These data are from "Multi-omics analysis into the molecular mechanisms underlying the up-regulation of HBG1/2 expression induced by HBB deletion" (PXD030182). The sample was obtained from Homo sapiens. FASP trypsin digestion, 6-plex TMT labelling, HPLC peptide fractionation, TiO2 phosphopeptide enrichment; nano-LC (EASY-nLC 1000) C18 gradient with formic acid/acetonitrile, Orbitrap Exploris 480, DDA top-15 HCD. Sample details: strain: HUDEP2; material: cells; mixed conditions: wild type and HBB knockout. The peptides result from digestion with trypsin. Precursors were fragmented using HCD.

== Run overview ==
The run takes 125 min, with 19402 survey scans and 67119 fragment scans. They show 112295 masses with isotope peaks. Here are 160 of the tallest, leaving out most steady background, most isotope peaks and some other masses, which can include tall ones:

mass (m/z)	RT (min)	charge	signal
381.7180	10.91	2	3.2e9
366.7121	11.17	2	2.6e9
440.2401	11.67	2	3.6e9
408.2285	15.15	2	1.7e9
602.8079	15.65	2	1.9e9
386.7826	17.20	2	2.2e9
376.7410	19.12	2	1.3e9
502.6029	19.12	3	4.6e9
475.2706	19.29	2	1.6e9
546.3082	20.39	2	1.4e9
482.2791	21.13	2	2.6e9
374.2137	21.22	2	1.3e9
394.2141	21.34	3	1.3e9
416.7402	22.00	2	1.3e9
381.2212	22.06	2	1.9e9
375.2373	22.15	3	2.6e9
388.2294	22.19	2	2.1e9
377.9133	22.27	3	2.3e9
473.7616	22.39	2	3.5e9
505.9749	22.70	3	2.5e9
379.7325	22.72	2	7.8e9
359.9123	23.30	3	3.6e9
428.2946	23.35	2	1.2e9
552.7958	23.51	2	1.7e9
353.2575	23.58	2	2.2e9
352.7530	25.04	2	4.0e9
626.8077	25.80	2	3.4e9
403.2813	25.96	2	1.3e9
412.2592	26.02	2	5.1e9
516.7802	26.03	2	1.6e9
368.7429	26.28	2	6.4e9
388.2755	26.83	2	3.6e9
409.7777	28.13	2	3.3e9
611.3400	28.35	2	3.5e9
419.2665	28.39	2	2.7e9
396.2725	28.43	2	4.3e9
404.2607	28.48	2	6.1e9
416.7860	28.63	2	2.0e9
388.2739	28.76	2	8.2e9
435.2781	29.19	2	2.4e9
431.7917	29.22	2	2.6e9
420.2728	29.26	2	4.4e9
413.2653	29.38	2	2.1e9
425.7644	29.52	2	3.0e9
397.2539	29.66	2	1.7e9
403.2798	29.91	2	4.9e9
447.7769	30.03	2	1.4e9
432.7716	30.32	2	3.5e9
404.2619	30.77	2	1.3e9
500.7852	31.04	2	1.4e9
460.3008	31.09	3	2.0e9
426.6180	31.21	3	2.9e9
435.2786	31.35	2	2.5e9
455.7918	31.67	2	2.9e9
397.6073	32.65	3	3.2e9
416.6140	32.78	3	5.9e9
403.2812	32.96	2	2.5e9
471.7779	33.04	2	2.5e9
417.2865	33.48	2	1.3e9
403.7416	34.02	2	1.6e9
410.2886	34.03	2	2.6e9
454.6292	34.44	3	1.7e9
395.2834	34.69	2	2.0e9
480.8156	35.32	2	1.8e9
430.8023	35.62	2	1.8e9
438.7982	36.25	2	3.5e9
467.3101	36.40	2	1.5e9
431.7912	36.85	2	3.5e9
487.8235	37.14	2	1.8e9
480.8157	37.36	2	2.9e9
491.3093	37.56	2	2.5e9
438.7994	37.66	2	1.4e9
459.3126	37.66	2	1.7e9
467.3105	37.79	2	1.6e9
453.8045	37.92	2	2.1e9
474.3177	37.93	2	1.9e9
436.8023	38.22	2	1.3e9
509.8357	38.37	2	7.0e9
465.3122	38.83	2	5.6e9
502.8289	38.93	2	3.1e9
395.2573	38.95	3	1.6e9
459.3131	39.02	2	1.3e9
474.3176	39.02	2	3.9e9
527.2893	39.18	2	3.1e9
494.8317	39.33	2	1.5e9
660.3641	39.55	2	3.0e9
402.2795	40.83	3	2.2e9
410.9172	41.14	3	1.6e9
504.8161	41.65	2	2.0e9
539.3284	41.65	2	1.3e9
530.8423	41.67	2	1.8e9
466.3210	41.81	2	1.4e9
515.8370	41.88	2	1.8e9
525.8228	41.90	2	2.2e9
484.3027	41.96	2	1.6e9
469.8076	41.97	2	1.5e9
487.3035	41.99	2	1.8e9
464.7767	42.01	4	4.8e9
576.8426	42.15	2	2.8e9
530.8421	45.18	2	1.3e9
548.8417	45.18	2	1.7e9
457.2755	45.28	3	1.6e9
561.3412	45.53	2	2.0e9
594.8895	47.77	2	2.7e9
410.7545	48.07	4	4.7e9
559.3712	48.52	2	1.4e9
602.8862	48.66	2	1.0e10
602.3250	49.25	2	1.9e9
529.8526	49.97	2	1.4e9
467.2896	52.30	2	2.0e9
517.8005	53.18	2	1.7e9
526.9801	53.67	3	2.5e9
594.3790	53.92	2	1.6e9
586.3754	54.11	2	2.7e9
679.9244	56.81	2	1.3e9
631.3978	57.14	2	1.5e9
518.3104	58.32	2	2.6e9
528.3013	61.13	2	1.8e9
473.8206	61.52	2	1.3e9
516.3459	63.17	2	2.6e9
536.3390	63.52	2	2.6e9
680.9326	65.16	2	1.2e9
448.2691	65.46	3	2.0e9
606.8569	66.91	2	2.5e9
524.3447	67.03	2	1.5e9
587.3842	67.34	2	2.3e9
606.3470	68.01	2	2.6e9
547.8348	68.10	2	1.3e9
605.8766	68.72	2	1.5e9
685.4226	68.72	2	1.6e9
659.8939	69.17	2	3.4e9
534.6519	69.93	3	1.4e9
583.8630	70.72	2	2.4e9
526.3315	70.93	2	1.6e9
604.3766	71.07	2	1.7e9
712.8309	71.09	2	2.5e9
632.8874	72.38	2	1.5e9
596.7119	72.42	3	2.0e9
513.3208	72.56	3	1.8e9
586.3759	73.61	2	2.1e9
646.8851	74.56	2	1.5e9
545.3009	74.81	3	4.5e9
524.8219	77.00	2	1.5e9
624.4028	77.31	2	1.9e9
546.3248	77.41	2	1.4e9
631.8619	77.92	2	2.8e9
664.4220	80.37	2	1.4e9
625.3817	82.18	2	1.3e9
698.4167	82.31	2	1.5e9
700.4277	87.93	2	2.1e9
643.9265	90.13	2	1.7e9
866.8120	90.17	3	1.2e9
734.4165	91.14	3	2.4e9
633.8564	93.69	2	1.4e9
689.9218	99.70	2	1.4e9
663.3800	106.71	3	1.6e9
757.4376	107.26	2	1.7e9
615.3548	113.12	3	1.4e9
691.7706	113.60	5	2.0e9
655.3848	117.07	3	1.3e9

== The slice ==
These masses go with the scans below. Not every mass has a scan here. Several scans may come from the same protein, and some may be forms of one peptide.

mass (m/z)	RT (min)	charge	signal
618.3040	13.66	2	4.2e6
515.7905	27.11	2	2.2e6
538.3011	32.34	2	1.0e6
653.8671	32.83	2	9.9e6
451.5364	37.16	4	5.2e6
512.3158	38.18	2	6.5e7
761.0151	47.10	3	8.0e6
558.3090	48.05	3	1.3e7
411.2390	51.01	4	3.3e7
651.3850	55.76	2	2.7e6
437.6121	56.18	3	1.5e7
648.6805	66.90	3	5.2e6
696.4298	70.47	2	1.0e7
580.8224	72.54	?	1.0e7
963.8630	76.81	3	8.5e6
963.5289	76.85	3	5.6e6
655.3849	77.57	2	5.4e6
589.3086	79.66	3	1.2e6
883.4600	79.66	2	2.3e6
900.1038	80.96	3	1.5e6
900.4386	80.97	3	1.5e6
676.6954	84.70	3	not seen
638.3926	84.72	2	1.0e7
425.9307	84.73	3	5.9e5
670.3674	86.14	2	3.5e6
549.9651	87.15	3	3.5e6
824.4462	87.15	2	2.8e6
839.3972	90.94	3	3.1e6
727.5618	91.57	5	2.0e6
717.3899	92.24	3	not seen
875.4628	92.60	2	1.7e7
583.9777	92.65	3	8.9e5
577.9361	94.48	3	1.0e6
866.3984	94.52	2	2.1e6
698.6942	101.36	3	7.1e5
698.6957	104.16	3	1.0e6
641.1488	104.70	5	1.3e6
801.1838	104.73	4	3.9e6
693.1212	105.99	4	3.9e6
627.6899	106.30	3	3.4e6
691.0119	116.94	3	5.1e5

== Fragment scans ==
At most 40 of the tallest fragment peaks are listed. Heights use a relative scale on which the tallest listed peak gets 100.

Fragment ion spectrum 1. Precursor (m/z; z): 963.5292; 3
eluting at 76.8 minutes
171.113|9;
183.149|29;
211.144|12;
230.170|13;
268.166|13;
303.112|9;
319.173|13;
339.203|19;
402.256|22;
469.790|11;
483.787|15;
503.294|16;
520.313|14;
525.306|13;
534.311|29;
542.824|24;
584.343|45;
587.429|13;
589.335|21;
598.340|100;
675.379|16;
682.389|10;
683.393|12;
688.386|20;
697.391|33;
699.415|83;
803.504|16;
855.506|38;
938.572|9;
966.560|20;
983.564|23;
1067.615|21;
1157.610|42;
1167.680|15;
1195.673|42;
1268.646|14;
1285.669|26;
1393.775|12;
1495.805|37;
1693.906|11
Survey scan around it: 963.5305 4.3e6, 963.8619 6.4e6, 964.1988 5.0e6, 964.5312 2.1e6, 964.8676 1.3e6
Peak labels: 171.11 (internal VA) | 183.15 (internal PI-CO) | 211.14 (internal PI) | 230.17 (tag ion) | 268.17 (internal PVA) | 303.11 (internal QC[+71.0371]) | 319.17 (y3) | 339.20 (internal PIQ) | 402.26 (b3^2+) | 483.79 (b4^2+) | 503.29 (y5) | 525.31 (b5-H2O^2+) | 534.31 (b5^2+) | 587.43 (b1) | 589.34 (b6-H2O^2+) | 598.34 (b6^2+) | 682.39 (y7-NH3) | 688.39 (b8-H2O^2+) | 697.39 (b8^2+) | 699.42 (y7) | 803.50 (b3) | 855.51 (y9) | 938.57 (a4) | 966.56 (b4) | 983.56 (y10) | 1067.62 (b5) | 1157.61 (y11) | 1167.68 (a6) | 1195.67 (b6) | 1268.65 (y12-NH3) | 1285.67 (y12) | 1393.78 (b8) | 1495.81 (y14) | 1693.91 (y16)
Best candidate: [+229.1629]-K[+229.1629]SEYTQPTPIQC[+71.0371]QGVPVALSGR, 0.90

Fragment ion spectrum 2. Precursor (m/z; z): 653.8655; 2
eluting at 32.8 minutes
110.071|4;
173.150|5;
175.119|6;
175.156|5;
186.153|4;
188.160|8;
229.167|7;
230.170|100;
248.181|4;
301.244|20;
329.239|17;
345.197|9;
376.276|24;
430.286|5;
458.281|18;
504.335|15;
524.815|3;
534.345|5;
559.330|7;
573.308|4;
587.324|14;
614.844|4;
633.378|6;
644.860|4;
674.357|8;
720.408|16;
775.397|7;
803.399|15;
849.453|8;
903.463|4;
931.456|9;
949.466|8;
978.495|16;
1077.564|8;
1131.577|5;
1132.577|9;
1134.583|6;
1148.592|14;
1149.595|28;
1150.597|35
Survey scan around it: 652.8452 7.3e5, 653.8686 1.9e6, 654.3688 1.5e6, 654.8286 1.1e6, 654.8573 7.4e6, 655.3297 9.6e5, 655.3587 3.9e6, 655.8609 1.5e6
Peak labels: 230.17 (tag ion) | 301.24 (a1) | 329.24 (b1) | 376.28 (y1) | 430.29 (a2) | 458.28 (b2) | 504.34 (y2) | 559.33 (a3) | 587.32 (b3) | 633.38 (y3) | 644.86 (precursor-H2O^2+) | 674.36 (b4) | 720.41 (y4) | 803.40 (b5) | 849.45 (y5) | 903.46 (a6) | 931.46 (b6) | 978.50 (y6)
Best candidate: (+229.16)-VEESEQK(+229.16), 0.99

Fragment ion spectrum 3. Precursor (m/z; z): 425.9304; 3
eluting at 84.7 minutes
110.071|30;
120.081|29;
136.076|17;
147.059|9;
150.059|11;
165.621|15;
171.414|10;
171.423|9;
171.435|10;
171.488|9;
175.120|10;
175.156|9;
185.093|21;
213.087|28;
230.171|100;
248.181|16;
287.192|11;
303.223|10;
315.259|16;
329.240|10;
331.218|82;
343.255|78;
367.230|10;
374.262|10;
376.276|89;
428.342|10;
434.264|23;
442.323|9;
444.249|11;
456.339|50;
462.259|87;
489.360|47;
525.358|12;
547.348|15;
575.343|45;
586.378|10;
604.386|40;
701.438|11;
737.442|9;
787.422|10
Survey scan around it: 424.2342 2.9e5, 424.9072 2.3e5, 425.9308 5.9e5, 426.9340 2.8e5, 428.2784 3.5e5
Peak labels: 185.09 (internal PD-CO) | 213.09 (internal PD) | 230.17 (tag ion) | 303.22 (a1) | 331.22 (b1) | 376.28 (y1) | 434.26 (a2) | 444.25 (b2-H2O) | 462.26 (b2) | 489.36 (y2) | 547.35 (a3) | 575.34 (b3) | 586.38 (y3-H2O) | 604.39 (y3) | 701.44 (y4) | 787.42 (b5)
Best candidate: (+229.16)-TMLPDLK(+229.16), 0.99

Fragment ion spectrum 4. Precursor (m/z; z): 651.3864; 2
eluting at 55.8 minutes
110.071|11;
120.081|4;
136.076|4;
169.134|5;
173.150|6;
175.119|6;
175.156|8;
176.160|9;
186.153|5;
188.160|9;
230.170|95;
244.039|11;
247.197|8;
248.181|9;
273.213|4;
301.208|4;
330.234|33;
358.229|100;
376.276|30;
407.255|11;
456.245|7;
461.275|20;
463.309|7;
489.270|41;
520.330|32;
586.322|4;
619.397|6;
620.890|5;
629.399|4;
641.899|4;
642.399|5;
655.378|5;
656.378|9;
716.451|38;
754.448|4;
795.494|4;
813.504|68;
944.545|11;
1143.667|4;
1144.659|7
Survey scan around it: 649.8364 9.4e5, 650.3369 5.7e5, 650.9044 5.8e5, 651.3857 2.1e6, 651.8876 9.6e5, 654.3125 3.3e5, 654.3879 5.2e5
Peak labels: 230.17 (tag ion) | 330.23 (a1) | 358.23 (b1) | 376.28 (y1) | 407.26 (y6^2+) | 461.28 (a2) | 463.31 (y2) | 489.27 (b2) | 520.33 (y3) | 586.32 (b3) | 619.40 (y4) | 716.45 (y5) | 795.49 (y6-H2O) | 813.50 (y6) | 944.55 (y7)
Best candidate: (+229.16)-QMPPVGSK(+229.16), 0.99

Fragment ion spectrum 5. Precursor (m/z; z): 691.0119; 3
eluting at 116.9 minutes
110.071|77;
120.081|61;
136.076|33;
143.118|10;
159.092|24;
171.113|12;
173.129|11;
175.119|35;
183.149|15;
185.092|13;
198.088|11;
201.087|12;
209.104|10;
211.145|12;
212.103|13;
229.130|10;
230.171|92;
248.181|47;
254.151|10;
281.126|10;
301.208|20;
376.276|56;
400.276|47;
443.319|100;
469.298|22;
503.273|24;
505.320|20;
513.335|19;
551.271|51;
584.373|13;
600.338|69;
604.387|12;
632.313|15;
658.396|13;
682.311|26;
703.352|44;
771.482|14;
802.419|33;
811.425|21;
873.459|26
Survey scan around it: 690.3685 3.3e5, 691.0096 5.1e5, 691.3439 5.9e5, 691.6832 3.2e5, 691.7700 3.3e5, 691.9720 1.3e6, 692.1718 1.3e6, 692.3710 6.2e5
Peak labels: 159.09 (immonium W) | 175.12 (y1) | 229.13 (y2-NH3) | 230.17 (tag ion) | 301.21 (b1) | 400.28 (b2) | 503.27 (y4) | 551.27 (b3) | 632.31 (y5) | 682.31 (b4) | 703.35 (y6) | 802.42 (y7) | 873.46 (y8)
Best candidate: [+229.1629]-AVC[+47.9847]MLSNTTAVAEAWAR, 0.40; alternatively something unlisted, 0.60

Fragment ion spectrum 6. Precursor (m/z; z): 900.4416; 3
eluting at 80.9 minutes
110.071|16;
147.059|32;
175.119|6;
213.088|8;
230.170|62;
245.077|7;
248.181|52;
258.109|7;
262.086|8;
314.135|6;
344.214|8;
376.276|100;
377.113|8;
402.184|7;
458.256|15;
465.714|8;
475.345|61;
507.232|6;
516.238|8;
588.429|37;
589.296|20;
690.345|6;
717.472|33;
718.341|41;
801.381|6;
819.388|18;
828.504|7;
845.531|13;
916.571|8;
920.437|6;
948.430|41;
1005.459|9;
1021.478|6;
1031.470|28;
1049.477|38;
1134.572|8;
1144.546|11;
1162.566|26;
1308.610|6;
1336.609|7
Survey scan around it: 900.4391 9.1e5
Peak labels: 230.17 (tag ion) | 245.08 (internal DE) | 258.11 (internal QE) | 262.09 (internal C[+71.0371]S) | 344.21 (b1) | 376.28 (y1) | 377.11 (internal C[+71.0371]SD) | 458.26 (b2) | 475.35 (y2) | 588.43 (y3) | 589.30 (b3) | 690.35 (a4) | 717.47 (y4) | 718.34 (b4) | 801.38 (b5-H2O) | 819.39 (b5) | 828.50 (y5-NH3) | 845.53 (y5) | 916.57 (y6) | 920.44 (a6) | 948.43 (b6) | 1021.48 (a7) | 1031.47 (b7-H2O) | 1049.48 (b7) | 1134.57 (a8) | 1144.55 (b8-H2O) | 1162.57 (b8) | 1308.61 (a9) | 1336.61 (b9)
Best candidate: [+229.1629]-NNMETETLC[+71.0371]SDEDAQELVK[+229.1629] as its M+1 isotope, 0.90

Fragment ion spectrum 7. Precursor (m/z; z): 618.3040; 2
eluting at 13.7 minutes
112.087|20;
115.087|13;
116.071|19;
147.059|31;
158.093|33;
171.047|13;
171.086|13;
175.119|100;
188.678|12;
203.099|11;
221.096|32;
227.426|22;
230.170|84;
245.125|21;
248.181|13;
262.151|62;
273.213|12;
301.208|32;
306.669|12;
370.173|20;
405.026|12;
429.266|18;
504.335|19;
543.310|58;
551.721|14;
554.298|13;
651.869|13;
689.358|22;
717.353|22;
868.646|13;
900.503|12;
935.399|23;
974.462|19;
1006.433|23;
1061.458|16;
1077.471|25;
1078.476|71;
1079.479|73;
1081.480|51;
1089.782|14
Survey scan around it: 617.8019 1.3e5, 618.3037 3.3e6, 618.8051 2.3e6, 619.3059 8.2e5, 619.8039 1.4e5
Peak labels: 112.09 (immonium R-NH3) | 158.09 (y1-NH3) | 175.12 (y1) | 230.17 (tag ion) | 245.13 (y2-NH3) | 262.15 (y2) | 273.21 (a1) | 301.21 (b1) | 429.27 (b2) | 543.31 (b3) | 689.36 (a4) | 717.35 (b4) | 935.40 (y7) | 974.46 (b6)
Best candidate: [+229.1629]-AQNC[+71.0371]QESR, 0.90

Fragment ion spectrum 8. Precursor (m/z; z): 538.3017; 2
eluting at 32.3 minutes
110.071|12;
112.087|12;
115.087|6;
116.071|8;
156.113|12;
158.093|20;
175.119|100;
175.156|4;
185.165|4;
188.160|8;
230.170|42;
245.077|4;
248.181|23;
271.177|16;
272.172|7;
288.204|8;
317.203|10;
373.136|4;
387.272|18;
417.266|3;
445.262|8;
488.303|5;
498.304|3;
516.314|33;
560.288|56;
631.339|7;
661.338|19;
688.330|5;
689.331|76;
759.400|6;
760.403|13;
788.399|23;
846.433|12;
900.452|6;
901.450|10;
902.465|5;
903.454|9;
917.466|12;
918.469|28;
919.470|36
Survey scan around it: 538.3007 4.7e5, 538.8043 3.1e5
Peak labels: 112.09 (immonium R-NH3) | 158.09 (y1-NH3) | 175.12 (y1) | 230.17 (tag ion) | 245.08 (internal DE) | 271.18 (y2-NH3) | 288.20 (y2) | 317.20 (b1) | 373.14 (internal QDE) | 387.27 (y3) | 417.27 (a2) | 445.26 (b2) | 498.30 (y4-H2O) | 516.31 (y4) | 560.29 (b3) | 631.34 (y5) | 661.34 (a4) | 689.33 (b4) | 759.40 (y6) | 760.40 (a5) | 788.40 (b5)
Best candidate: (+229.16)-SQDEVLR, 0.99

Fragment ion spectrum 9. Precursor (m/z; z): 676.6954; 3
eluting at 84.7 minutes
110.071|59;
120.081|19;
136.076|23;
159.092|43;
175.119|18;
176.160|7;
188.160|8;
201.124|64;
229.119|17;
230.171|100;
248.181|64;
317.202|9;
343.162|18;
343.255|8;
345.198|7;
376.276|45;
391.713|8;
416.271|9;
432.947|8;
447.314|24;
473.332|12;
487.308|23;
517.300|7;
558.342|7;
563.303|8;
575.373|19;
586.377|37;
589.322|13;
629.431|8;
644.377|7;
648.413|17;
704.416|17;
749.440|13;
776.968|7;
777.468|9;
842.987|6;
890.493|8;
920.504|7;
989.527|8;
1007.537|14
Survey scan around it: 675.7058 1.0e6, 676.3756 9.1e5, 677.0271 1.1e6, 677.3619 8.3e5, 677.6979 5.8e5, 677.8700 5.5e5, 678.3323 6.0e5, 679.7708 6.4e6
Peak labels: 136.08 (immonium Y) | 159.09 (immonium W) | 230.17 (tag ion) | 317.20 (b1) | 376.28 (y1) | 416.27 (b2) | 447.31 (y2) | 487.31 (b3) | 558.34 (y3-NH3) | 575.37 (y3) | 586.38 (b4) | 704.42 (y4) | 749.44 (b5) | 890.49 (y5) | 920.50 (b8) | 989.53 (b9-H2O) | 1007.54 (b9)
Best candidate: (+229.16)-SVAVYGGGSMWEQAK(+229.16), 0.99

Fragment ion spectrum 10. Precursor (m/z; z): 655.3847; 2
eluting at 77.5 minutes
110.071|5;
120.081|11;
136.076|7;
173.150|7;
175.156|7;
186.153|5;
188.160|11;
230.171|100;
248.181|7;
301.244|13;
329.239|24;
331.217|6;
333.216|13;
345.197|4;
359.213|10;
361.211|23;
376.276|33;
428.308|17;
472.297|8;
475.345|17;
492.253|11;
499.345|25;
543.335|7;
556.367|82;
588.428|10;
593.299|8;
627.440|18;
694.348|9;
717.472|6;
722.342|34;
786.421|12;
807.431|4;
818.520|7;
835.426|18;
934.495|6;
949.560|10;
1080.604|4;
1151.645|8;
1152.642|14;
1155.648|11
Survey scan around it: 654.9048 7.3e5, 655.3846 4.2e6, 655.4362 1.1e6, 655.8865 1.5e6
Peak labels: 230.17 (tag ion) | 333.22 (a1) | 361.21 (b1) | 376.28 (y1) | 475.35 (y2) | 492.25 (b2) | 588.43 (y3) | 593.30 (b3) | 694.35 (a4) | 717.47 (y4) | 722.34 (b4) | 807.43 (a5) | 818.52 (y5) | 835.43 (b5) | 934.50 (b6) | 949.56 (y6)
Best candidate: (+229.16)-MMTEIVK(+229.16), 0.99

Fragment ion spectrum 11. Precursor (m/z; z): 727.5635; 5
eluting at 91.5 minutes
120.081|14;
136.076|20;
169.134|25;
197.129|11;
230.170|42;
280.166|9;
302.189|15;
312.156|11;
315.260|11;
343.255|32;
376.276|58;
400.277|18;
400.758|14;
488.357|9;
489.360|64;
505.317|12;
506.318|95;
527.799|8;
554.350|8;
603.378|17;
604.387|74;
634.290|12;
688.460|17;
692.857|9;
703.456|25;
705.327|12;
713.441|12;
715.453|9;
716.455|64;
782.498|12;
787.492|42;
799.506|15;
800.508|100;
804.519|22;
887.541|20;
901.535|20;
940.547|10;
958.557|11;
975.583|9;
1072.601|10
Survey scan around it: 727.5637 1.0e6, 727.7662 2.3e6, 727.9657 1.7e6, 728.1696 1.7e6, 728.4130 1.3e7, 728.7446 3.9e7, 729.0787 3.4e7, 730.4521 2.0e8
Peak labels: 120.08 (immonium F) | 136.08 (immonium Y) | 230.17 (tag ion) | 400.28 (b2) | 554.35 (b4) | 634.29 (y6) | 705.33 (y7)
Best candidate: (+229.16)-GIPGFGNTGNISGAPVTYPSAGAQGVNNTASGNNSR, 0.60; alternatively something unlisted, 0.40

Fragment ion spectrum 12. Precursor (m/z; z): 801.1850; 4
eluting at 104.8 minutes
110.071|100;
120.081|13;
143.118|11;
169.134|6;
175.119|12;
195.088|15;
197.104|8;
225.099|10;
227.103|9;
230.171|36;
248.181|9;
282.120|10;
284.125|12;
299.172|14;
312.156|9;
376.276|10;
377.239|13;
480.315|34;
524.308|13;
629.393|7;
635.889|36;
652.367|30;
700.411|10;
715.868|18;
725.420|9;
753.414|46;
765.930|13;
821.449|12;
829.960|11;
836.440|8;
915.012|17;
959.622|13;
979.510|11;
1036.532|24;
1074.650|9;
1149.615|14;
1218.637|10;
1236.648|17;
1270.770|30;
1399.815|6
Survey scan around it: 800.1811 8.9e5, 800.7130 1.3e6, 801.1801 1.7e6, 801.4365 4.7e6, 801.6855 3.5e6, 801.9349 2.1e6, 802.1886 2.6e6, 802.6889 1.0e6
Peak labels: 110.07 (immonium H) | 120.08 (immonium F) | 175.12 (y1) | 195.09 (internal HG) | 197.10 (internal SH-CO) | 225.10 (internal SH) | 227.10 (internal PE) | 230.17 (tag ion) | 282.12 (internal SHG) | 284.13 (internal PEG) | 299.17 (internal GIQ) | 312.16 (internal PVD) | 377.24 (b1) | 480.32 (y6^2+) | 524.31 (b2) | 629.39 (y3-NH3) | 635.89 (y9^2+) | 652.37 (b3) | 700.41 (y10^2+) | 715.87 (b11^2+) | 725.42 (a4) | 753.41 (b4) | 765.93 (y11^2+) | 821.45 (y12-NH3^2+) | 829.96 (y12^2+) | 836.44 (b13^2+) | 915.01 (y14^2+) | 959.62 (y6) | 979.51 (b6) | 1036.53 (b7) | 1074.65 (y7) | 1149.62 (b8) | 1218.64 (b9-H2O) | 1236.65 (b9) | 1270.77 (y9) | 1399.82 (y10)
Best candidate: (+229.16)-FFQTPEGLSHGIQMEPVDLTVNK(+229.16)R, 0.99

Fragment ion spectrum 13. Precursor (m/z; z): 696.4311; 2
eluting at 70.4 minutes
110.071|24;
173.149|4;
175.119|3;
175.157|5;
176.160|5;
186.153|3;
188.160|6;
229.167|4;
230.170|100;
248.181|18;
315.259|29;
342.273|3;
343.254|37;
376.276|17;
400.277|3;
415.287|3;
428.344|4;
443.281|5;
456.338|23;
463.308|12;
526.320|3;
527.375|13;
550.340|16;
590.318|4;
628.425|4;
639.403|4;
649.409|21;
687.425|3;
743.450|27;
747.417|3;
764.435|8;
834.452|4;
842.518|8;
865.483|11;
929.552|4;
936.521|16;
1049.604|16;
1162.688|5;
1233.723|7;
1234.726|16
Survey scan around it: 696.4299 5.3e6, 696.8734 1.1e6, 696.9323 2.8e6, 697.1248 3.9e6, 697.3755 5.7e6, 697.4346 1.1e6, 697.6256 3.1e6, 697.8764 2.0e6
Peak labels: 230.17 (tag ion) | 315.26 (a1) | 343.25 (b1) | 376.28 (y1) | 428.34 (a2) | 456.34 (b2) | 463.31 (y2) | 527.38 (b3) | 550.34 (y3) | 628.43 (b4) | 649.41 (y4) | 687.43 (precursor-H2O^2+) | 743.45 (b5) | 764.44 (y5) | 842.52 (b6) | 865.48 (y6) | 929.55 (b7) | 936.52 (y7) | 1049.60 (y8)
Best candidate: (+229.16)-ILATDVSSK(+229.16), 0.99

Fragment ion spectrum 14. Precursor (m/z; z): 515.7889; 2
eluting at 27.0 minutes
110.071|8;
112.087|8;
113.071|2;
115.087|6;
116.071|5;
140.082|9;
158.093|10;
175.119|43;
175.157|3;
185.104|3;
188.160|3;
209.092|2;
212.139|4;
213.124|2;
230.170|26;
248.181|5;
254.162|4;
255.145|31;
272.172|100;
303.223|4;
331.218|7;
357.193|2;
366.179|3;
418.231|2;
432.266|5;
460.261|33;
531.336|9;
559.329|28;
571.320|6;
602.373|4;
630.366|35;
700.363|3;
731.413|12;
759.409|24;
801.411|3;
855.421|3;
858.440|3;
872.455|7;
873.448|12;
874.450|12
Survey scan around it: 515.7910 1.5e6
Peak labels: 112.09 (immonium R-NH3) | 158.09 (y1-NH3) | 175.12 (y1) | 230.17 (tag ion) | 254.16 (y2-H2O) | 255.15 (y2-NH3) | 272.17 (y2) | 303.22 (a1) | 331.22 (b1) | 432.27 (a2) | 460.26 (b2) | 531.34 (a3) | 559.33 (b3) | 571.32 (y5) | 602.37 (a4) | 630.37 (b4) | 700.36 (y6) | 731.41 (a5) | 759.41 (b5)
Best candidate: (+229.16)-TEVAEPR, 0.99

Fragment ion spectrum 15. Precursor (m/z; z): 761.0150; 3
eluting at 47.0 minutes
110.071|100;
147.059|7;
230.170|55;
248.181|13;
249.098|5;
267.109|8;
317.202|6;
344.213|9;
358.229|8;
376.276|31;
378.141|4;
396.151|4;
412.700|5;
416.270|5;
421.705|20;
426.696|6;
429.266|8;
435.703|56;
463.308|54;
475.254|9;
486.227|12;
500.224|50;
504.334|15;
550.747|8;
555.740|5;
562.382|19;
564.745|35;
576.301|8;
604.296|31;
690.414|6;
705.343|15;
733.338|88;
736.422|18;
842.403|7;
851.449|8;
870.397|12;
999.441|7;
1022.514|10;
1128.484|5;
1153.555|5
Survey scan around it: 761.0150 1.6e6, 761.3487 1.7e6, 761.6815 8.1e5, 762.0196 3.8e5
Peak labels: 110.07 (immonium H) | 230.17 (tag ion) | 249.10 (internal EH-H2O) | 267.11 (internal EH) | 344.21 (b1) | 376.28 (y1) | 378.14 (internal EEH-H2O) | 396.15 (internal EEH) | 426.70 (b5-H2O^2+) | 435.70 (b5^2+) | 463.31 (y2) | 475.25 (b2) | 500.22 (b6^2+) | 555.74 (b7-H2O^2+) | 562.38 (y3) | 564.75 (b7^2+) | 576.30 (a3) | 604.30 (b3) | 705.34 (a4) | 733.34 (b4) | 736.42 (y4) | 842.40 (a5) | 851.45 (y5) | 870.40 (b5) | 999.44 (b6) | 1022.51 (y7) | 1128.48 (b7) | 1153.56 (y8)
Best candidate: [+229.1629]-NMEEHEEMGNDC[+71.0371]VSK[+229.1629], 0.90

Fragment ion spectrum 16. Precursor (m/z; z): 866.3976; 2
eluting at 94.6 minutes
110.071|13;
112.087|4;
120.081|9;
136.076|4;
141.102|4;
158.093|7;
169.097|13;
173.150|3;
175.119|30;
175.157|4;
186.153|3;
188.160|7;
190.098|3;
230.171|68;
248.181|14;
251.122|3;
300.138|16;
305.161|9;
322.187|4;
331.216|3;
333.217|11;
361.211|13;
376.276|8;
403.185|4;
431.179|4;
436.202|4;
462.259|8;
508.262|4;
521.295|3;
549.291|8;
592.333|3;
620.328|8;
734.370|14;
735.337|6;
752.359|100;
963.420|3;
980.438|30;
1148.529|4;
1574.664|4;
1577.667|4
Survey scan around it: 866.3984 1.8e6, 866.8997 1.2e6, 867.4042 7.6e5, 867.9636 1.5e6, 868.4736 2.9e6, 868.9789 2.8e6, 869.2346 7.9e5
Peak labels: 112.09 (immonium R-NH3) | 120.08 (immonium F) | 141.10 (internal PA-CO) | 158.09 (y1-NH3) | 169.10 (internal PA) | 175.12 (y1) | 230.17 (tag ion) | 300.14 (internal PAM) | 305.16 (y2-NH3) | 322.19 (y2) | 333.22 (a1) | 361.21 (b1) | 431.18 (internal PAMM) | 436.20 (y3-NH3) | 462.26 (b2) | 521.30 (a3) | 549.29 (b3) | 592.33 (a4) | 620.33 (b4) | 734.37 (b5) | 735.34 (y6-NH3) | 752.36 (y6) | 963.42 (b7-NH3) | 980.44 (b7) | 1148.53 (b9)
Best candidate: (+229.16)-MTSANMDPAMMFR, 0.99

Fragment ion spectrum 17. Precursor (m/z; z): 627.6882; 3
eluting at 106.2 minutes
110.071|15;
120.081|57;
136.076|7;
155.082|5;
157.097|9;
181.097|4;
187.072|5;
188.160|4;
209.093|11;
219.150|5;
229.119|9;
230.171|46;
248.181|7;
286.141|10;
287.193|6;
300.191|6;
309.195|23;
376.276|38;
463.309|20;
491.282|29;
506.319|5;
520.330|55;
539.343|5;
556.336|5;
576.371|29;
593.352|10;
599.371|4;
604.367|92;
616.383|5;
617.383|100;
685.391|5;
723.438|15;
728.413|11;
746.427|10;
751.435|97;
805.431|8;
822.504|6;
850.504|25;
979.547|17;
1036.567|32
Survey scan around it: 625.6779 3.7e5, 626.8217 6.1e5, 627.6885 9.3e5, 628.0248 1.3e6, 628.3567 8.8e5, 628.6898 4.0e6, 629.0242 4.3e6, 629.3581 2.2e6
Peak labels: 120.08 (immonium F) | 155.08 (internal PG) | 157.10 (internal GV) | 187.07 (internal EG) | 229.12 (internal VE) | 230.17 (tag ion) | 286.14 (internal VEG) | 287.19 (b1) | 300.19 (y4-H2O^2+) | 309.20 (y4^2+) | 376.28 (y1) | 463.31 (y2) | 491.28 (b3) | 520.33 (y3) | 576.37 (a4) | 599.37 (y4-H2O) | 604.37 (b4) | 617.38 (y4) | 723.44 (a5) | 728.41 (y5-H2O) | 746.43 (y5) | 751.44 (b5) | 822.50 (a6) | 850.50 (b6) | 979.55 (b7) | 1036.57 (b8)
Best candidate: (+229.16)-GFGIFVEGVEPGSK(+229.16), 0.99

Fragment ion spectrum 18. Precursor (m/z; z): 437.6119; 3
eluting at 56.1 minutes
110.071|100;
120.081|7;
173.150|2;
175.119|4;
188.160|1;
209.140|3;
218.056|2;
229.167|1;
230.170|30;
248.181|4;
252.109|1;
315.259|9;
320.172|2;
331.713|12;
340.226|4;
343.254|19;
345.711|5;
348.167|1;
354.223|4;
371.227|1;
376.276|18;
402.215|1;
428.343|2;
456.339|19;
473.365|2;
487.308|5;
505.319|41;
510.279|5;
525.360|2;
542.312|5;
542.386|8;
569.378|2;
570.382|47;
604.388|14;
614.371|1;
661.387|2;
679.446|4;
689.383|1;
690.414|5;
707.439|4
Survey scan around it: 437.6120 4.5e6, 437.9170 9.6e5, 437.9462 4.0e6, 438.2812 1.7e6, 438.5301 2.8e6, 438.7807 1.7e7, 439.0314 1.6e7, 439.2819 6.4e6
Peak labels: 110.07 (immonium H) | 230.17 (tag ion) | 252.11 (internal NH) | 315.26 (a1) | 343.25 (b1) | 345.71 (b4-NH3^2+) | 354.22 (b4^2+) | 371.23 (y4^2+) | 376.28 (y1) | 428.34 (a2) | 456.34 (b2) | 487.31 (y2-H2O) | 505.32 (y2) | 542.39 (a3) | 570.38 (b3) | 604.39 (y3) | 679.45 (a4) | 690.41 (b4-NH3) | 707.44 (b4)
Best candidate: (+229.16)-ILNHVEK(+229.16), 0.99

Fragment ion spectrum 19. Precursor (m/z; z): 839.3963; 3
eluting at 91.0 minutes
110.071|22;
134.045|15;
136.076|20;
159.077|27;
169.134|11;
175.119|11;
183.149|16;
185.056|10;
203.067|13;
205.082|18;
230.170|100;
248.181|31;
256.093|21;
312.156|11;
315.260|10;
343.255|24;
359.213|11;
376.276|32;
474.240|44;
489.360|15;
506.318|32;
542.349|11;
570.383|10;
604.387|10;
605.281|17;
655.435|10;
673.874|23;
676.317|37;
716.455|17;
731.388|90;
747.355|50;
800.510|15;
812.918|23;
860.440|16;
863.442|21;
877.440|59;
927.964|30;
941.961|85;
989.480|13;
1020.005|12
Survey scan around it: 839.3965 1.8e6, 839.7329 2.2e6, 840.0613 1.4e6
Peak labels: 134.05 (y1) | 136.08 (immonium Y) | 159.08 (internal SA) | 185.06 (internal DS-H2O) | 203.07 (internal DS) | 205.08 (y2) | 230.17 (tag ion) | 359.21 (b1) | 474.24 (b2) | 605.28 (b3) | 673.87 (b8^2+) | 676.32 (b4) | 731.39 (b9^2+) | 747.36 (b5) | 812.92 (b10^2+) | 860.44 (b6) | 877.44 (b11^2+) | 941.96 (b12^2+) | 989.48 (b7) | 1020.01 (b14^2+)
Best candidate: (+229.16)-EDMAALEK(+229.16)DYEEVGADSAD, 0.99

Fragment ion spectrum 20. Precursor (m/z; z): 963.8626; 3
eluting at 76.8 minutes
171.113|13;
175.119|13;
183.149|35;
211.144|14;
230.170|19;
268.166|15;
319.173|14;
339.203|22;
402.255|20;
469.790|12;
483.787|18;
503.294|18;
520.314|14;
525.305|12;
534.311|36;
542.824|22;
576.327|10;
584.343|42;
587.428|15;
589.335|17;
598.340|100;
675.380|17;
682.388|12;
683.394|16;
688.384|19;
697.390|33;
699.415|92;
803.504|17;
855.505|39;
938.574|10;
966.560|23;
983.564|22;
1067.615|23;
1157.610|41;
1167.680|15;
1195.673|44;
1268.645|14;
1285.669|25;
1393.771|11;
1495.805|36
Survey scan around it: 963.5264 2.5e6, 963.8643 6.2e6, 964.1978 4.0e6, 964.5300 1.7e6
Peak labels: 171.11 (internal VA) | 175.12 (y1) | 183.15 (internal PI-CO) | 211.14 (internal PI) | 230.17 (tag ion) | 268.17 (internal PVA) | 319.17 (y3) | 339.20 (internal PIQ) | 402.26 (b3^2+) | 483.79 (b4^2+) | 503.29 (y5) | 525.31 (b5-H2O^2+) | 534.31 (b5^2+) | 587.43 (b1) | 589.34 (b6-H2O^2+) | 598.34 (b6^2+) | 682.39 (y7-NH3) | 683.39 (y7-NH3 13C) | 688.38 (b8-H2O^2+) | 697.39 (b8^2+) | 699.42 (y7) | 803.50 (b3) | 855.51 (y9) | 938.57 (a4) | 966.56 (b4) | 983.56 (y10) | 1067.62 (b5) | 1157.61 (y11) | 1167.68 (a6) | 1195.67 (b6) | 1268.65 (y12-NH3) | 1285.67 (y12) | 1393.77 (b8) | 1495.81 (y14)
Best candidate: [+229.1629]-K[+229.1629]SEYTQPTPIQC[+71.0371]QGVPVALSGR as its M+1 isotope, 0.90

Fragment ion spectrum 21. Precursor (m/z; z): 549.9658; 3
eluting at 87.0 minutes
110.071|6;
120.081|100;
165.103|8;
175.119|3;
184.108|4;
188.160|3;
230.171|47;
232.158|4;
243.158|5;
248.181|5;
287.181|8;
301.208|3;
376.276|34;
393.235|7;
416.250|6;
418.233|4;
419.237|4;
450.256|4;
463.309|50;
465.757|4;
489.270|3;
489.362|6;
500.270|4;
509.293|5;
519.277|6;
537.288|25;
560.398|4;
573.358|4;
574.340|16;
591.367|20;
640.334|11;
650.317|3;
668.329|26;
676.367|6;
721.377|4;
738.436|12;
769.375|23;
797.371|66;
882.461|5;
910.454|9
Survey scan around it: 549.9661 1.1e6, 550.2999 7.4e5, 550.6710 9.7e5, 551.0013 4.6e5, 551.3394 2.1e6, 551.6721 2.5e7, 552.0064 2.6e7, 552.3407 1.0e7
Peak labels: 120.08 (immonium F) | 230.17 (tag ion) | 232.16 (y2^2+) | 287.18 (y3-H2O^2+) | 376.28 (y1) | 393.24 (b1) | 450.26 (b2) | 463.31 (y2) | 509.29 (a3) | 519.28 (b3-H2O) | 537.29 (b3) | 573.36 (y3-H2O) | 574.34 (y3-NH3) | 591.37 (y3) | 640.33 (a4) | 650.32 (b4-H2O) | 668.33 (b4) | 738.44 (y4) | 769.38 (a5) | 797.37 (b5) | 882.46 (a6) | 910.45 (b6)
Best candidate: (+229.16)-YGSMEIFQSK(+229.16), 0.99

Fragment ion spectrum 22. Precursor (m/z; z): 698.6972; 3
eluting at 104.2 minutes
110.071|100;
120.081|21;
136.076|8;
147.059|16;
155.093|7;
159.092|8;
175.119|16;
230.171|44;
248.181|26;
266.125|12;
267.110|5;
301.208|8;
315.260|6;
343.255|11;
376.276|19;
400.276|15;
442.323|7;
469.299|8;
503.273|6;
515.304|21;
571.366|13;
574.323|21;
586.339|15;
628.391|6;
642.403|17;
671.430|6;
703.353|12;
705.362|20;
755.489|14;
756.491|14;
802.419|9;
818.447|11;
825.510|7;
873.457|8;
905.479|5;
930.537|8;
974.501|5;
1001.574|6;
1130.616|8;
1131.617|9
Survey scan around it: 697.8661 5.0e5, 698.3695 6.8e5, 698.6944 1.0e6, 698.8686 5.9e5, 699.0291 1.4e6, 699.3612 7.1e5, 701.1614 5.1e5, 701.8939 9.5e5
Peak labels: 159.09 (immonium W) | 175.12 (y1) | 230.17 (tag ion) | 301.21 (b1) | 400.28 (b2) | 503.27 (y4) | 574.32 (b3) | 703.35 (y6) | 705.36 (b4) | 802.42 (y7) | 818.45 (b5) | 873.46 (y8) | 905.48 (b6) | 974.50 (y9)
Best candidate: [+229.1629]-AVC[+71.0371]MLSNTTAVAEAWAR, 0.90

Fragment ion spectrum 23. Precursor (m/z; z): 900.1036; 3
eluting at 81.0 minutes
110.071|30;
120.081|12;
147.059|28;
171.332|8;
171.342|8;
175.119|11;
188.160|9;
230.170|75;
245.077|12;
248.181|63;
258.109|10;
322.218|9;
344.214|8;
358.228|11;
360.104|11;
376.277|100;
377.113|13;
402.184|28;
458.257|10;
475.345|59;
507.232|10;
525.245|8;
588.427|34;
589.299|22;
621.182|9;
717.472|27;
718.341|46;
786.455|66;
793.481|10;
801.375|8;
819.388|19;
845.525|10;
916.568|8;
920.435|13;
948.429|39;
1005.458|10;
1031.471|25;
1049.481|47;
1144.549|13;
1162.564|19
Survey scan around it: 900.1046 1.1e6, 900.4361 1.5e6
Peak labels: 230.17 (tag ion) | 245.08 (internal DE) | 258.11 (internal QE) | 344.21 (b1) | 360.10 (internal DED) | 376.28 (y1) | 377.11 (internal C[+71.0371]SD) | 458.26 (b2) | 475.35 (y2) | 588.43 (y3) | 589.30 (b3) | 717.47 (y4) | 718.34 (b4) | 801.38 (b5-H2O) | 819.39 (b5) | 845.53 (y5) | 916.57 (y6) | 920.44 (a6) | 948.43 (b6) | 1031.47 (b7-H2O) | 1049.48 (b7) | 1144.55 (b8-H2O) | 1162.56 (b8)
Best candidate: [+229.1629]-NNMETETLC[+71.0371]SDEDAQELVK[+229.1629], 0.90

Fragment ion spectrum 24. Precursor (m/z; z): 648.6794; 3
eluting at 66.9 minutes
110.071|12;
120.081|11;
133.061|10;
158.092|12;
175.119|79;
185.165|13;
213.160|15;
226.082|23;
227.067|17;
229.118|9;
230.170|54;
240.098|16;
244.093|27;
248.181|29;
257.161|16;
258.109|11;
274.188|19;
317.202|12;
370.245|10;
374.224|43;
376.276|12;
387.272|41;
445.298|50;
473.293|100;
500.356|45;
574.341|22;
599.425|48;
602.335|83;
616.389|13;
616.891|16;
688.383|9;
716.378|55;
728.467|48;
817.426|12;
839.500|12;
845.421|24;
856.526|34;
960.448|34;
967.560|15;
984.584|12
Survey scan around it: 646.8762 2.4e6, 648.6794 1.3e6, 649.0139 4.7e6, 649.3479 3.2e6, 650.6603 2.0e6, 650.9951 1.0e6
Peak labels: 158.09 (y1-NH3) | 175.12 (y1) | 185.17 (internal VI-CO) | 213.16 (internal VI) | 226.08 (internal EN-H2O) | 229.12 (internal VE) | 230.17 (tag ion) | 240.10 (internal QE-H2O) | 244.09 (internal EN) | 257.16 (y2-NH3) | 258.11 (internal QE) | 274.19 (y2) | 317.20 (b1) | 370.25 (y3-NH3) | 374.22 (b2) | 387.27 (y3) | 445.30 (a3) | 473.29 (b3) | 500.36 (y4) | 574.34 (a4) | 599.43 (y5) | 602.34 (b4) | 688.38 (a5) | 716.38 (b5) | 728.47 (y6) | 817.43 (a6) | 839.50 (y7-NH3) | 845.42 (b6) | 856.53 (y7) | 960.45 (b7) | 967.56 (y8-NH3) | 984.58 (y8)
Best candidate: (+229.16)-SGVENEDQQEVILVR, 0.99

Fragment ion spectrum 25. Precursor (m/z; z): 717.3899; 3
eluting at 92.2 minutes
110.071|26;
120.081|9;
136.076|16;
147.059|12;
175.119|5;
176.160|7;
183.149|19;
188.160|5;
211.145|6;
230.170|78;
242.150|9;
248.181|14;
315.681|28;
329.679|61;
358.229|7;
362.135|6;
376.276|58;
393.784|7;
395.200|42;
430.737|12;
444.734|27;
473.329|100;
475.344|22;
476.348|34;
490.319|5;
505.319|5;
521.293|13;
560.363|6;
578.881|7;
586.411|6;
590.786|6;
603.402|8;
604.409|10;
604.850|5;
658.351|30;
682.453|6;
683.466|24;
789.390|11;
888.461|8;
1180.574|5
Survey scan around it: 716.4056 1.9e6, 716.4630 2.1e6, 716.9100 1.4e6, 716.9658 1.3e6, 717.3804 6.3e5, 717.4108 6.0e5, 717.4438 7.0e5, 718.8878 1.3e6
Peak labels: 110.07 (immonium H) | 136.08 (immonium Y) | 183.15 (internal IP-CO) | 211.15 (internal IP) | 230.17 (tag ion) | 329.68 (b3^2+) | 358.23 (b1) | 376.28 (y1) | 395.20 (b4^2+) | 444.73 (b5^2+) | 473.33 (y2) | 521.29 (b2) | 586.41 (y3) | 590.79 (b7^2+) | 658.35 (b3) | 683.47 (y4) | 789.39 (b4) | 888.46 (b5) | 1180.57 (b7)
Best candidate: [+229.1629]-QYHMVYEC[+71.0371]IPLPK[+229.1629], 0.90

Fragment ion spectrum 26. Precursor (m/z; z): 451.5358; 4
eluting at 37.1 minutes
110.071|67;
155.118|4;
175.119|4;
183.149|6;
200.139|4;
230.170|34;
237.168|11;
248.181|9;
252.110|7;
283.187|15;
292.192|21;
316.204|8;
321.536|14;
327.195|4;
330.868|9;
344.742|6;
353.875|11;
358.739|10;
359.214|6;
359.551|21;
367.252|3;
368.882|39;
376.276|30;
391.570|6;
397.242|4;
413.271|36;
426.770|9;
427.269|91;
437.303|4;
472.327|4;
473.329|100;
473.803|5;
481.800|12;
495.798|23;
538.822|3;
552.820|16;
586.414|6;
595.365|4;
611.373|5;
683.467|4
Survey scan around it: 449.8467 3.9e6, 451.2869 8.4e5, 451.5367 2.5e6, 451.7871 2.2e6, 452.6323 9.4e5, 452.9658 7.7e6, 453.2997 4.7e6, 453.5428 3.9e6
Peak labels: 110.07 (immonium H) | 230.17 (tag ion) | 237.17 (y2^2+) | 252.11 (internal HN) | 330.87 (b4^3+) | 358.74 (b2^2+) | 359.21 (b1) | 368.88 (b5^3+) | 376.28 (y1) | 427.27 (b3^2+) | 473.33 (y2) | 495.80 (b4^2+) | 552.82 (b5^2+) | 586.41 (y3)
Best candidate: (+229.16)-EK(+229.16)HHNILPK(+229.16), 0.99

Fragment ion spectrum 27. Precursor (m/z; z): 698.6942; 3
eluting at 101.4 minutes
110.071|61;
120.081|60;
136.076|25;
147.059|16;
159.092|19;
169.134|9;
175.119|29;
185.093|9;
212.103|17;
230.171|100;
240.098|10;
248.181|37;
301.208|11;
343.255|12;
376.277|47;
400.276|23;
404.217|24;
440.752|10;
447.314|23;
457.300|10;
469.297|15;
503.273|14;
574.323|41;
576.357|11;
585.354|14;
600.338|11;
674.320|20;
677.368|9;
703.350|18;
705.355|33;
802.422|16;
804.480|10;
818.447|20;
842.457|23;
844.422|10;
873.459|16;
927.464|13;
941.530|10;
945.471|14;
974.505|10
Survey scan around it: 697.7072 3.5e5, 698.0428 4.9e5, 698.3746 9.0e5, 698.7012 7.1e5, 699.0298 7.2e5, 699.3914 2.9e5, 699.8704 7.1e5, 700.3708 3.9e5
The same precursor as scan 22, but 3 min earlier. Recurring here: scan 22's b3, b5, y1, y4, y6, y7, y8 and y9.
Peak labels: 159.09 (immonium W) | 175.12 (y1) | 230.17 (tag ion) | 301.21 (b1) | 400.28 (b2) | 503.27 (y4) | 574.32 (b3) | 703.35 (y6) | 802.42 (y7) | 818.45 (b5) | 873.46 (y8) | 974.51 (y9)
Best candidate: [+229.1629]-AVC[+71.0371]MLSNTTAVAEAWAR, 0.90
Likely also present: (+229.16)-VDDDLGTIESLEEAK(+229.16) (3+, m/z 698.04): 376.28 (y1) | 447.31 (y2) | 576.36 (y3) | 674.32 (b4) | 844.42 (b6) | 945.47 (b7)

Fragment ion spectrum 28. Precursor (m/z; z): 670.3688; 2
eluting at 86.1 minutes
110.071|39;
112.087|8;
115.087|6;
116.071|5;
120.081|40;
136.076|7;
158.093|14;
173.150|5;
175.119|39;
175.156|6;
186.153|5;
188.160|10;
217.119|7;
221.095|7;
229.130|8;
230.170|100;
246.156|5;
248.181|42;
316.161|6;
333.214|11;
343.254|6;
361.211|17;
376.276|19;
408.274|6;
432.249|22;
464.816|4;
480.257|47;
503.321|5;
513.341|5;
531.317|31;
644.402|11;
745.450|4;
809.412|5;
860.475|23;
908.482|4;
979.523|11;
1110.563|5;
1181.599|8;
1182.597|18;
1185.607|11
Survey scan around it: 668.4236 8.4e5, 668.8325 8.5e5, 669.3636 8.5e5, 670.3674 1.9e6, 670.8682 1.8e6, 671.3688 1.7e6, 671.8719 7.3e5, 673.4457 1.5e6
Peak labels: 112.09 (immonium R-NH3) | 120.08 (immonium F) | 158.09 (y1-NH3) | 175.12 (y1) | 229.13 (y2-NH3) | 230.17 (tag ion) | 246.16 (y2) | 316.16 (y3-NH3) | 333.21 (a1) | 361.21 (b1) | 432.25 (b2) | 480.26 (y4) | 503.32 (a3) | 531.32 (b3) | 644.40 (b4) | 745.45 (b5) | 809.41 (y7) | 860.48 (b6) | 908.48 (y8) | 979.52 (y9)
Best candidate: (+229.16)-MAVITDFSAR, 0.99

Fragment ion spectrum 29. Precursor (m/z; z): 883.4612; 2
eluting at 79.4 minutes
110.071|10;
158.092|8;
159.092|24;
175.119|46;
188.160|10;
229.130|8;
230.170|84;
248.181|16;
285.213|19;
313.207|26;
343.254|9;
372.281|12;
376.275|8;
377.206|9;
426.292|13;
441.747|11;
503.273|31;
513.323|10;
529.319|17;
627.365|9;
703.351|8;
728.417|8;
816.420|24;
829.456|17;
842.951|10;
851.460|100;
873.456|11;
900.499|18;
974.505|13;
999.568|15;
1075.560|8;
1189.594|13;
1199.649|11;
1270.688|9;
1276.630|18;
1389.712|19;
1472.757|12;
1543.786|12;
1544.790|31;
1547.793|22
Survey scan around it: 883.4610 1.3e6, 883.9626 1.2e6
Against scan 27, this peptide measures about 328.15 Da lighter. Shared peaks include that scan's y1, y4, y6, y8 and y9.
Peak labels: 158.09 (y1-NH3) | 159.09 (immonium W) | 175.12 (y1) | 229.13 (y2-NH3) | 230.17 (tag ion) | 377.21 (b1) | 426.29 (b2-CH4SO) | 503.27 (y4) | 513.32 (b3-CH4SO) | 627.37 (b4-CH4SO) | 703.35 (y6) | 728.42 (b5-CH4SO) | 829.46 (b6-CH4SO) | 851.46 (precursor-CH4SO^2+) | 873.46 (y8) | 900.50 (b7-CH4SO) | 974.51 (y9) | 999.57 (b8-CH4SO) | 1075.56 (y10) | 1189.59 (y11) | 1199.65 (b10-CH4SO) | 1270.69 (b11-CH4SO) | 1276.63 (y12) | 1389.71 (y13)
Best candidate: (+229.16)-M(+15.99)LSNTTAVAEAWAR, 0.99

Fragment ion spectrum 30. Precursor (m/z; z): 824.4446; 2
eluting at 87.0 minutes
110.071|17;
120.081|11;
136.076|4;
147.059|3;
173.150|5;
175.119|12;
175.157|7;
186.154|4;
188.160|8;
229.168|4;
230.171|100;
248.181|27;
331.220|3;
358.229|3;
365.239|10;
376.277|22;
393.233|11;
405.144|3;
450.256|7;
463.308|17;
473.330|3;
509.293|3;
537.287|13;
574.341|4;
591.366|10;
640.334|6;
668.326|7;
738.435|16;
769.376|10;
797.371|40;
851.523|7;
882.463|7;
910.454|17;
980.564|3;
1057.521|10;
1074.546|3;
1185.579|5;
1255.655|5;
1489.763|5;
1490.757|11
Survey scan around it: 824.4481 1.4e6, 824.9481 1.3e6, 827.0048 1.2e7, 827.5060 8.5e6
Same neutral mass as scan 21, in a different charge state and at about the same time. The peaks in common include that scan's b3, b4, b5, b6, y1, y2, y3 and y4.
Peak labels: 120.08 (immonium F) | 136.08 (immonium Y) | 230.17 (tag ion) | 365.24 (a1) | 376.28 (y1) | 393.23 (b1) | 405.14 (internal GSME) | 450.26 (b2) | 463.31 (y2) | 509.29 (a3) | 537.29 (b3) | 574.34 (y3-NH3) | 591.37 (y3) | 640.33 (a4) | 668.33 (b4) | 738.44 (y4) | 769.38 (a5) | 797.37 (b5) | 851.52 (y5) | 882.46 (a6) | 910.45 (b6) | 980.56 (y6) | 1057.52 (b7) | 1185.58 (b8) | 1255.66 (y9)
Best candidate: (+229.16)-YGSMEIFQSK(+229.16), 0.99

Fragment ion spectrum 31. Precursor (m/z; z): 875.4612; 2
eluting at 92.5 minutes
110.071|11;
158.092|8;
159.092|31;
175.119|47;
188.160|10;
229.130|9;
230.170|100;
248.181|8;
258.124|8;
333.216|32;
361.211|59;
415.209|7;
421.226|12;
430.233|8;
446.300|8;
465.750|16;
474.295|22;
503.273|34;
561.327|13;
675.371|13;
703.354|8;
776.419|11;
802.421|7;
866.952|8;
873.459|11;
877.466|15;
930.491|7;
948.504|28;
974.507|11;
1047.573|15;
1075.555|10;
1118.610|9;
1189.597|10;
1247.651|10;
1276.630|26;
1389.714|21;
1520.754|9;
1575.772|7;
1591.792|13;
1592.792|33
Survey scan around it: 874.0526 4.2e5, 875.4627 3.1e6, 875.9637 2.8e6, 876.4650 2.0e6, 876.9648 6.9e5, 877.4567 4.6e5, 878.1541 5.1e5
Compared with scan 29, the neutral mass is about 16.00 Da lighter. Recurring here: that scan's y4, y6, y8, y9, y10, y11, y12 and y13. Shifted by that mass: that scan's b1 to 361.21.
Peak labels: 158.09 (y1-NH3) | 159.09 (immonium W) | 175.12 (y1) | 229.13 (y2-NH3) | 230.17 (tag ion) | 258.12 (internal AW) | 333.22 (a1) | 361.21 (b1) | 415.21 (y3-NH3) | 446.30 (a2) | 474.30 (b2) | 503.27 (y4) | 561.33 (b3) | 675.37 (b4) | 703.35 (y6) | 776.42 (b5) | 802.42 (y7) | 866.95 (precursor-NH3^2+) | 873.46 (y8) | 877.47 (b6) | 930.49 (b7-H2O) | 948.50 (b7) | 974.51 (y9) | 1047.57 (b8) | 1075.56 (y10) | 1118.61 (b9) | 1189.60 (y11) | 1247.65 (b10) | 1276.63 (y12) | 1389.71 (y13)
Best candidate: (+229.16)-MLSNTTAVAEAWAR, 0.99

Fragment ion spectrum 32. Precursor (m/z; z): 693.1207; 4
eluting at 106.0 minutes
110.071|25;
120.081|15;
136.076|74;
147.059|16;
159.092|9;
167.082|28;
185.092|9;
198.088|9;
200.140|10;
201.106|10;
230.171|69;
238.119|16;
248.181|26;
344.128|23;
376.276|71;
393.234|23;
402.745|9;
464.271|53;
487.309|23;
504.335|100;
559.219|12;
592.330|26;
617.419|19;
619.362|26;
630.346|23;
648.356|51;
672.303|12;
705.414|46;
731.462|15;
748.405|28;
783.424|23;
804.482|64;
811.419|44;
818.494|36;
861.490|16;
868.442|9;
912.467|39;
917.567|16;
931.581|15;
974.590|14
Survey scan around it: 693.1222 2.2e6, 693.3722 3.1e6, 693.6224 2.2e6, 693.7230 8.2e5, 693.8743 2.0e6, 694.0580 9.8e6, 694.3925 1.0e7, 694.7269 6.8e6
Peak labels: 136.08 (immonium Y) | 167.08 (internal PS-H2O) | 185.09 (internal PS) | 230.17 (tag ion) | 344.13 (internal PMD) | 376.28 (y1) | 393.23 (b1) | 464.27 (b2) | 487.31 (y2-NH3) | 504.34 (y2) | 559.22 (internal PMDTN) | 617.42 (y3) | 630.35 (b4-H2O) | 648.36 (b4) | 672.30 (internal PMDTNL) | 731.46 (y4) | 783.42 (a5) | 811.42 (b5) | 818.49 (y5) | 912.47 (b6) | 931.58 (y6)
Best candidate: (+229.16)-YAPSYTPSAPMDTNLLSNIQK(+229.16), 0.99

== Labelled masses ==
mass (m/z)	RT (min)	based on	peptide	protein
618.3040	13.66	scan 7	[+229.1629]-AQNC[+71.0371]QESR	CWF19L2
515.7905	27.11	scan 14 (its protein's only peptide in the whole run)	(+229.16)-TEVAEPR	DXO (rests on one peptide)
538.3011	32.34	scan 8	(+229.16)-SQDEVLR	CWF19L2
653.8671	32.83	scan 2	(+229.16)-VEESEQK(+229.16)	DIAPH2
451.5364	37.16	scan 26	(+229.16)-EK(+229.16)HHNILPK(+229.16)	CENPC
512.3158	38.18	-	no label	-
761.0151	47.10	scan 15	[+229.1629]-NMEEHEEMGNDC[+71.0371]VSK[+229.1629]	CENPC
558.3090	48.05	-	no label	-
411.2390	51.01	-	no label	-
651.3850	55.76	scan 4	(+229.16)-QMPPVGSK(+229.16)	CENPC
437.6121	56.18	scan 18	(+229.16)-ILNHVEK(+229.16)	RAPGEF6
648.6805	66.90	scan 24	(+229.16)-SGVENEDQQEVILVR	CWF19L2
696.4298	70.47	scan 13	(+229.16)-ILATDVSSK(+229.16)	CENPC
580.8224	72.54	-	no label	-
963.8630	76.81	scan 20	[+229.1629]-K[+229.1629]SEYTQPTPIQC[+71.0371]QGVPVALSGR as its M+1 isotope	DDX42
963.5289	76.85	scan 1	[+229.1629]-K[+229.1629]SEYTQPTPIQC[+71.0371]QGVPVALSGR	DDX42
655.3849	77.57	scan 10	(+229.16)-MMTEIVK(+229.16)	DIAPH2
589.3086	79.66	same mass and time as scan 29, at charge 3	(+229.16)-M(+15.99)LSNTTAVAEAWAR	TUBA1C
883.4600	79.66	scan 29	(+229.16)-M(+15.99)LSNTTAVAEAWAR	TUBA1C
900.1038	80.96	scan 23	[+229.1629]-NNMETETLC[+71.0371]SDEDAQELVK[+229.1629]	RAPGEF6
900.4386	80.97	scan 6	[+229.1629]-NNMETETLC[+71.0371]SDEDAQELVK[+229.1629] as its M+1 isotope	RAPGEF6
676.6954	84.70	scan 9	(+229.16)-SVAVYGGGSMWEQAK(+229.16)	DDX42
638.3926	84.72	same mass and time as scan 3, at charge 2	(+229.16)-TMLPDLK(+229.16)	DIAPH2
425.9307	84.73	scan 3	(+229.16)-TMLPDLK(+229.16)	DIAPH2
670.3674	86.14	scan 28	(+229.16)-MAVITDFSAR	VPS51
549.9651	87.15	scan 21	(+229.16)-YGSMEIFQSK(+229.16)	CWF19L2
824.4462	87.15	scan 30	(+229.16)-YGSMEIFQSK(+229.16)	CWF19L2
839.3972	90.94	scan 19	(+229.16)-EDMAALEK(+229.16)DYEEVGADSAD	TUBA1C
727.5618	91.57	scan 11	(+229.16)-GIPGFGNTGNISGAPVTYPSAGAQGVNNTASGNNSR (uncertain)	DDX42, if the peptide is right
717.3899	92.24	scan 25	[+229.1629]-QYHMVYEC[+71.0371]IPLPK[+229.1629]	CWF19L2
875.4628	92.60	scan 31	(+229.16)-MLSNTTAVAEAWAR	TUBA1C
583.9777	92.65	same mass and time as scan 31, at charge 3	(+229.16)-MLSNTTAVAEAWAR	TUBA1C
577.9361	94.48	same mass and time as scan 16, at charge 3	(+229.16)-MTSANMDPAMMFR	RAPGEF6
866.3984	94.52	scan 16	(+229.16)-MTSANMDPAMMFR	RAPGEF6
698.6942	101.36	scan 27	[+229.1629]-AVC[+71.0371]MLSNTTAVAEAWAR	TUBA1C
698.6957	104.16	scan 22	[+229.1629]-AVC[+71.0371]MLSNTTAVAEAWAR	TUBA1C
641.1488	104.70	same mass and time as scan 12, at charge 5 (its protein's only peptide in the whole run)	(+229.16)-FFQTPEGLSHGIQMEPVDLTVNK(+229.16)R	KLF3 (rests on one peptide)
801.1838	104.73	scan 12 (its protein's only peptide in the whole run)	(+229.16)-FFQTPEGLSHGIQMEPVDLTVNK(+229.16)R	KLF3 (rests on one peptide)
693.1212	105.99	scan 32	(+229.16)-YAPSYTPSAPMDTNLLSNIQK(+229.16)	VPS51
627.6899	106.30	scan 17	(+229.16)-GFGIFVEGVEPGSK(+229.16)	RAPGEF6
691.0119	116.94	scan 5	[+229.1629]-AVC[+47.9847]MLSNTTAVAEAWAR (only a guess)	TUBA1C, if the peptide is right

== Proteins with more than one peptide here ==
- Scans 1, 9 and 20: 2 peptides of ATP-dependent RNA helicase DDX42 (DDX42, Q86XP3). These scans cover residues 270-291 and 357-371 of its 938 residues. Scan 11 may belong here too.
- Scans 2, 3 and 10: 3 peptides of Protein diaphanous homolog 2 (DIAPH2, O60879). These scans cover residues 271-277, 360-366 and 490-496 of its 1101 residues.
- Scans 4, 13, 15 and 26: 4 peptides of Centromere protein C (CENPC, Q03188). These scans cover residues 120-128, 348-356, 461-475 and 477-484 of its 943 residues.
- Scans 6, 16, 17, 18 and 23: 4 peptides of Rap guanine nucleotide exchange factor 6 (RAPGEF6, Q8TEU7). These scans cover residues 379-385, 553-566, 832-850 and 1053-1065 of its 1601 residues.
- Scans 7, 8, 21, 24, 25 and 30: 5 peptides of CWF19-like protein 2 (CWF19L2, Q2TBE0). These scans cover residues 259-268, 296-303, 454-460, 536-550 and 763-775 of its 894 residues.
- Scans 19, 22, 27, 29 and 31: 3 peptides of Tubulin alpha-1C chain (TUBA1C, Q9BQE3). These scans cover residues 374-390 and 423-441 of its 449 residues. Scan 5 may belong here too.
- Scans 28 and 32: 2 peptides of Vacuolar protein sorting-associated protein 51 homolog (VPS51, Q9UID3). These scans cover residues 143-152 and 660-680 of its 782 residues.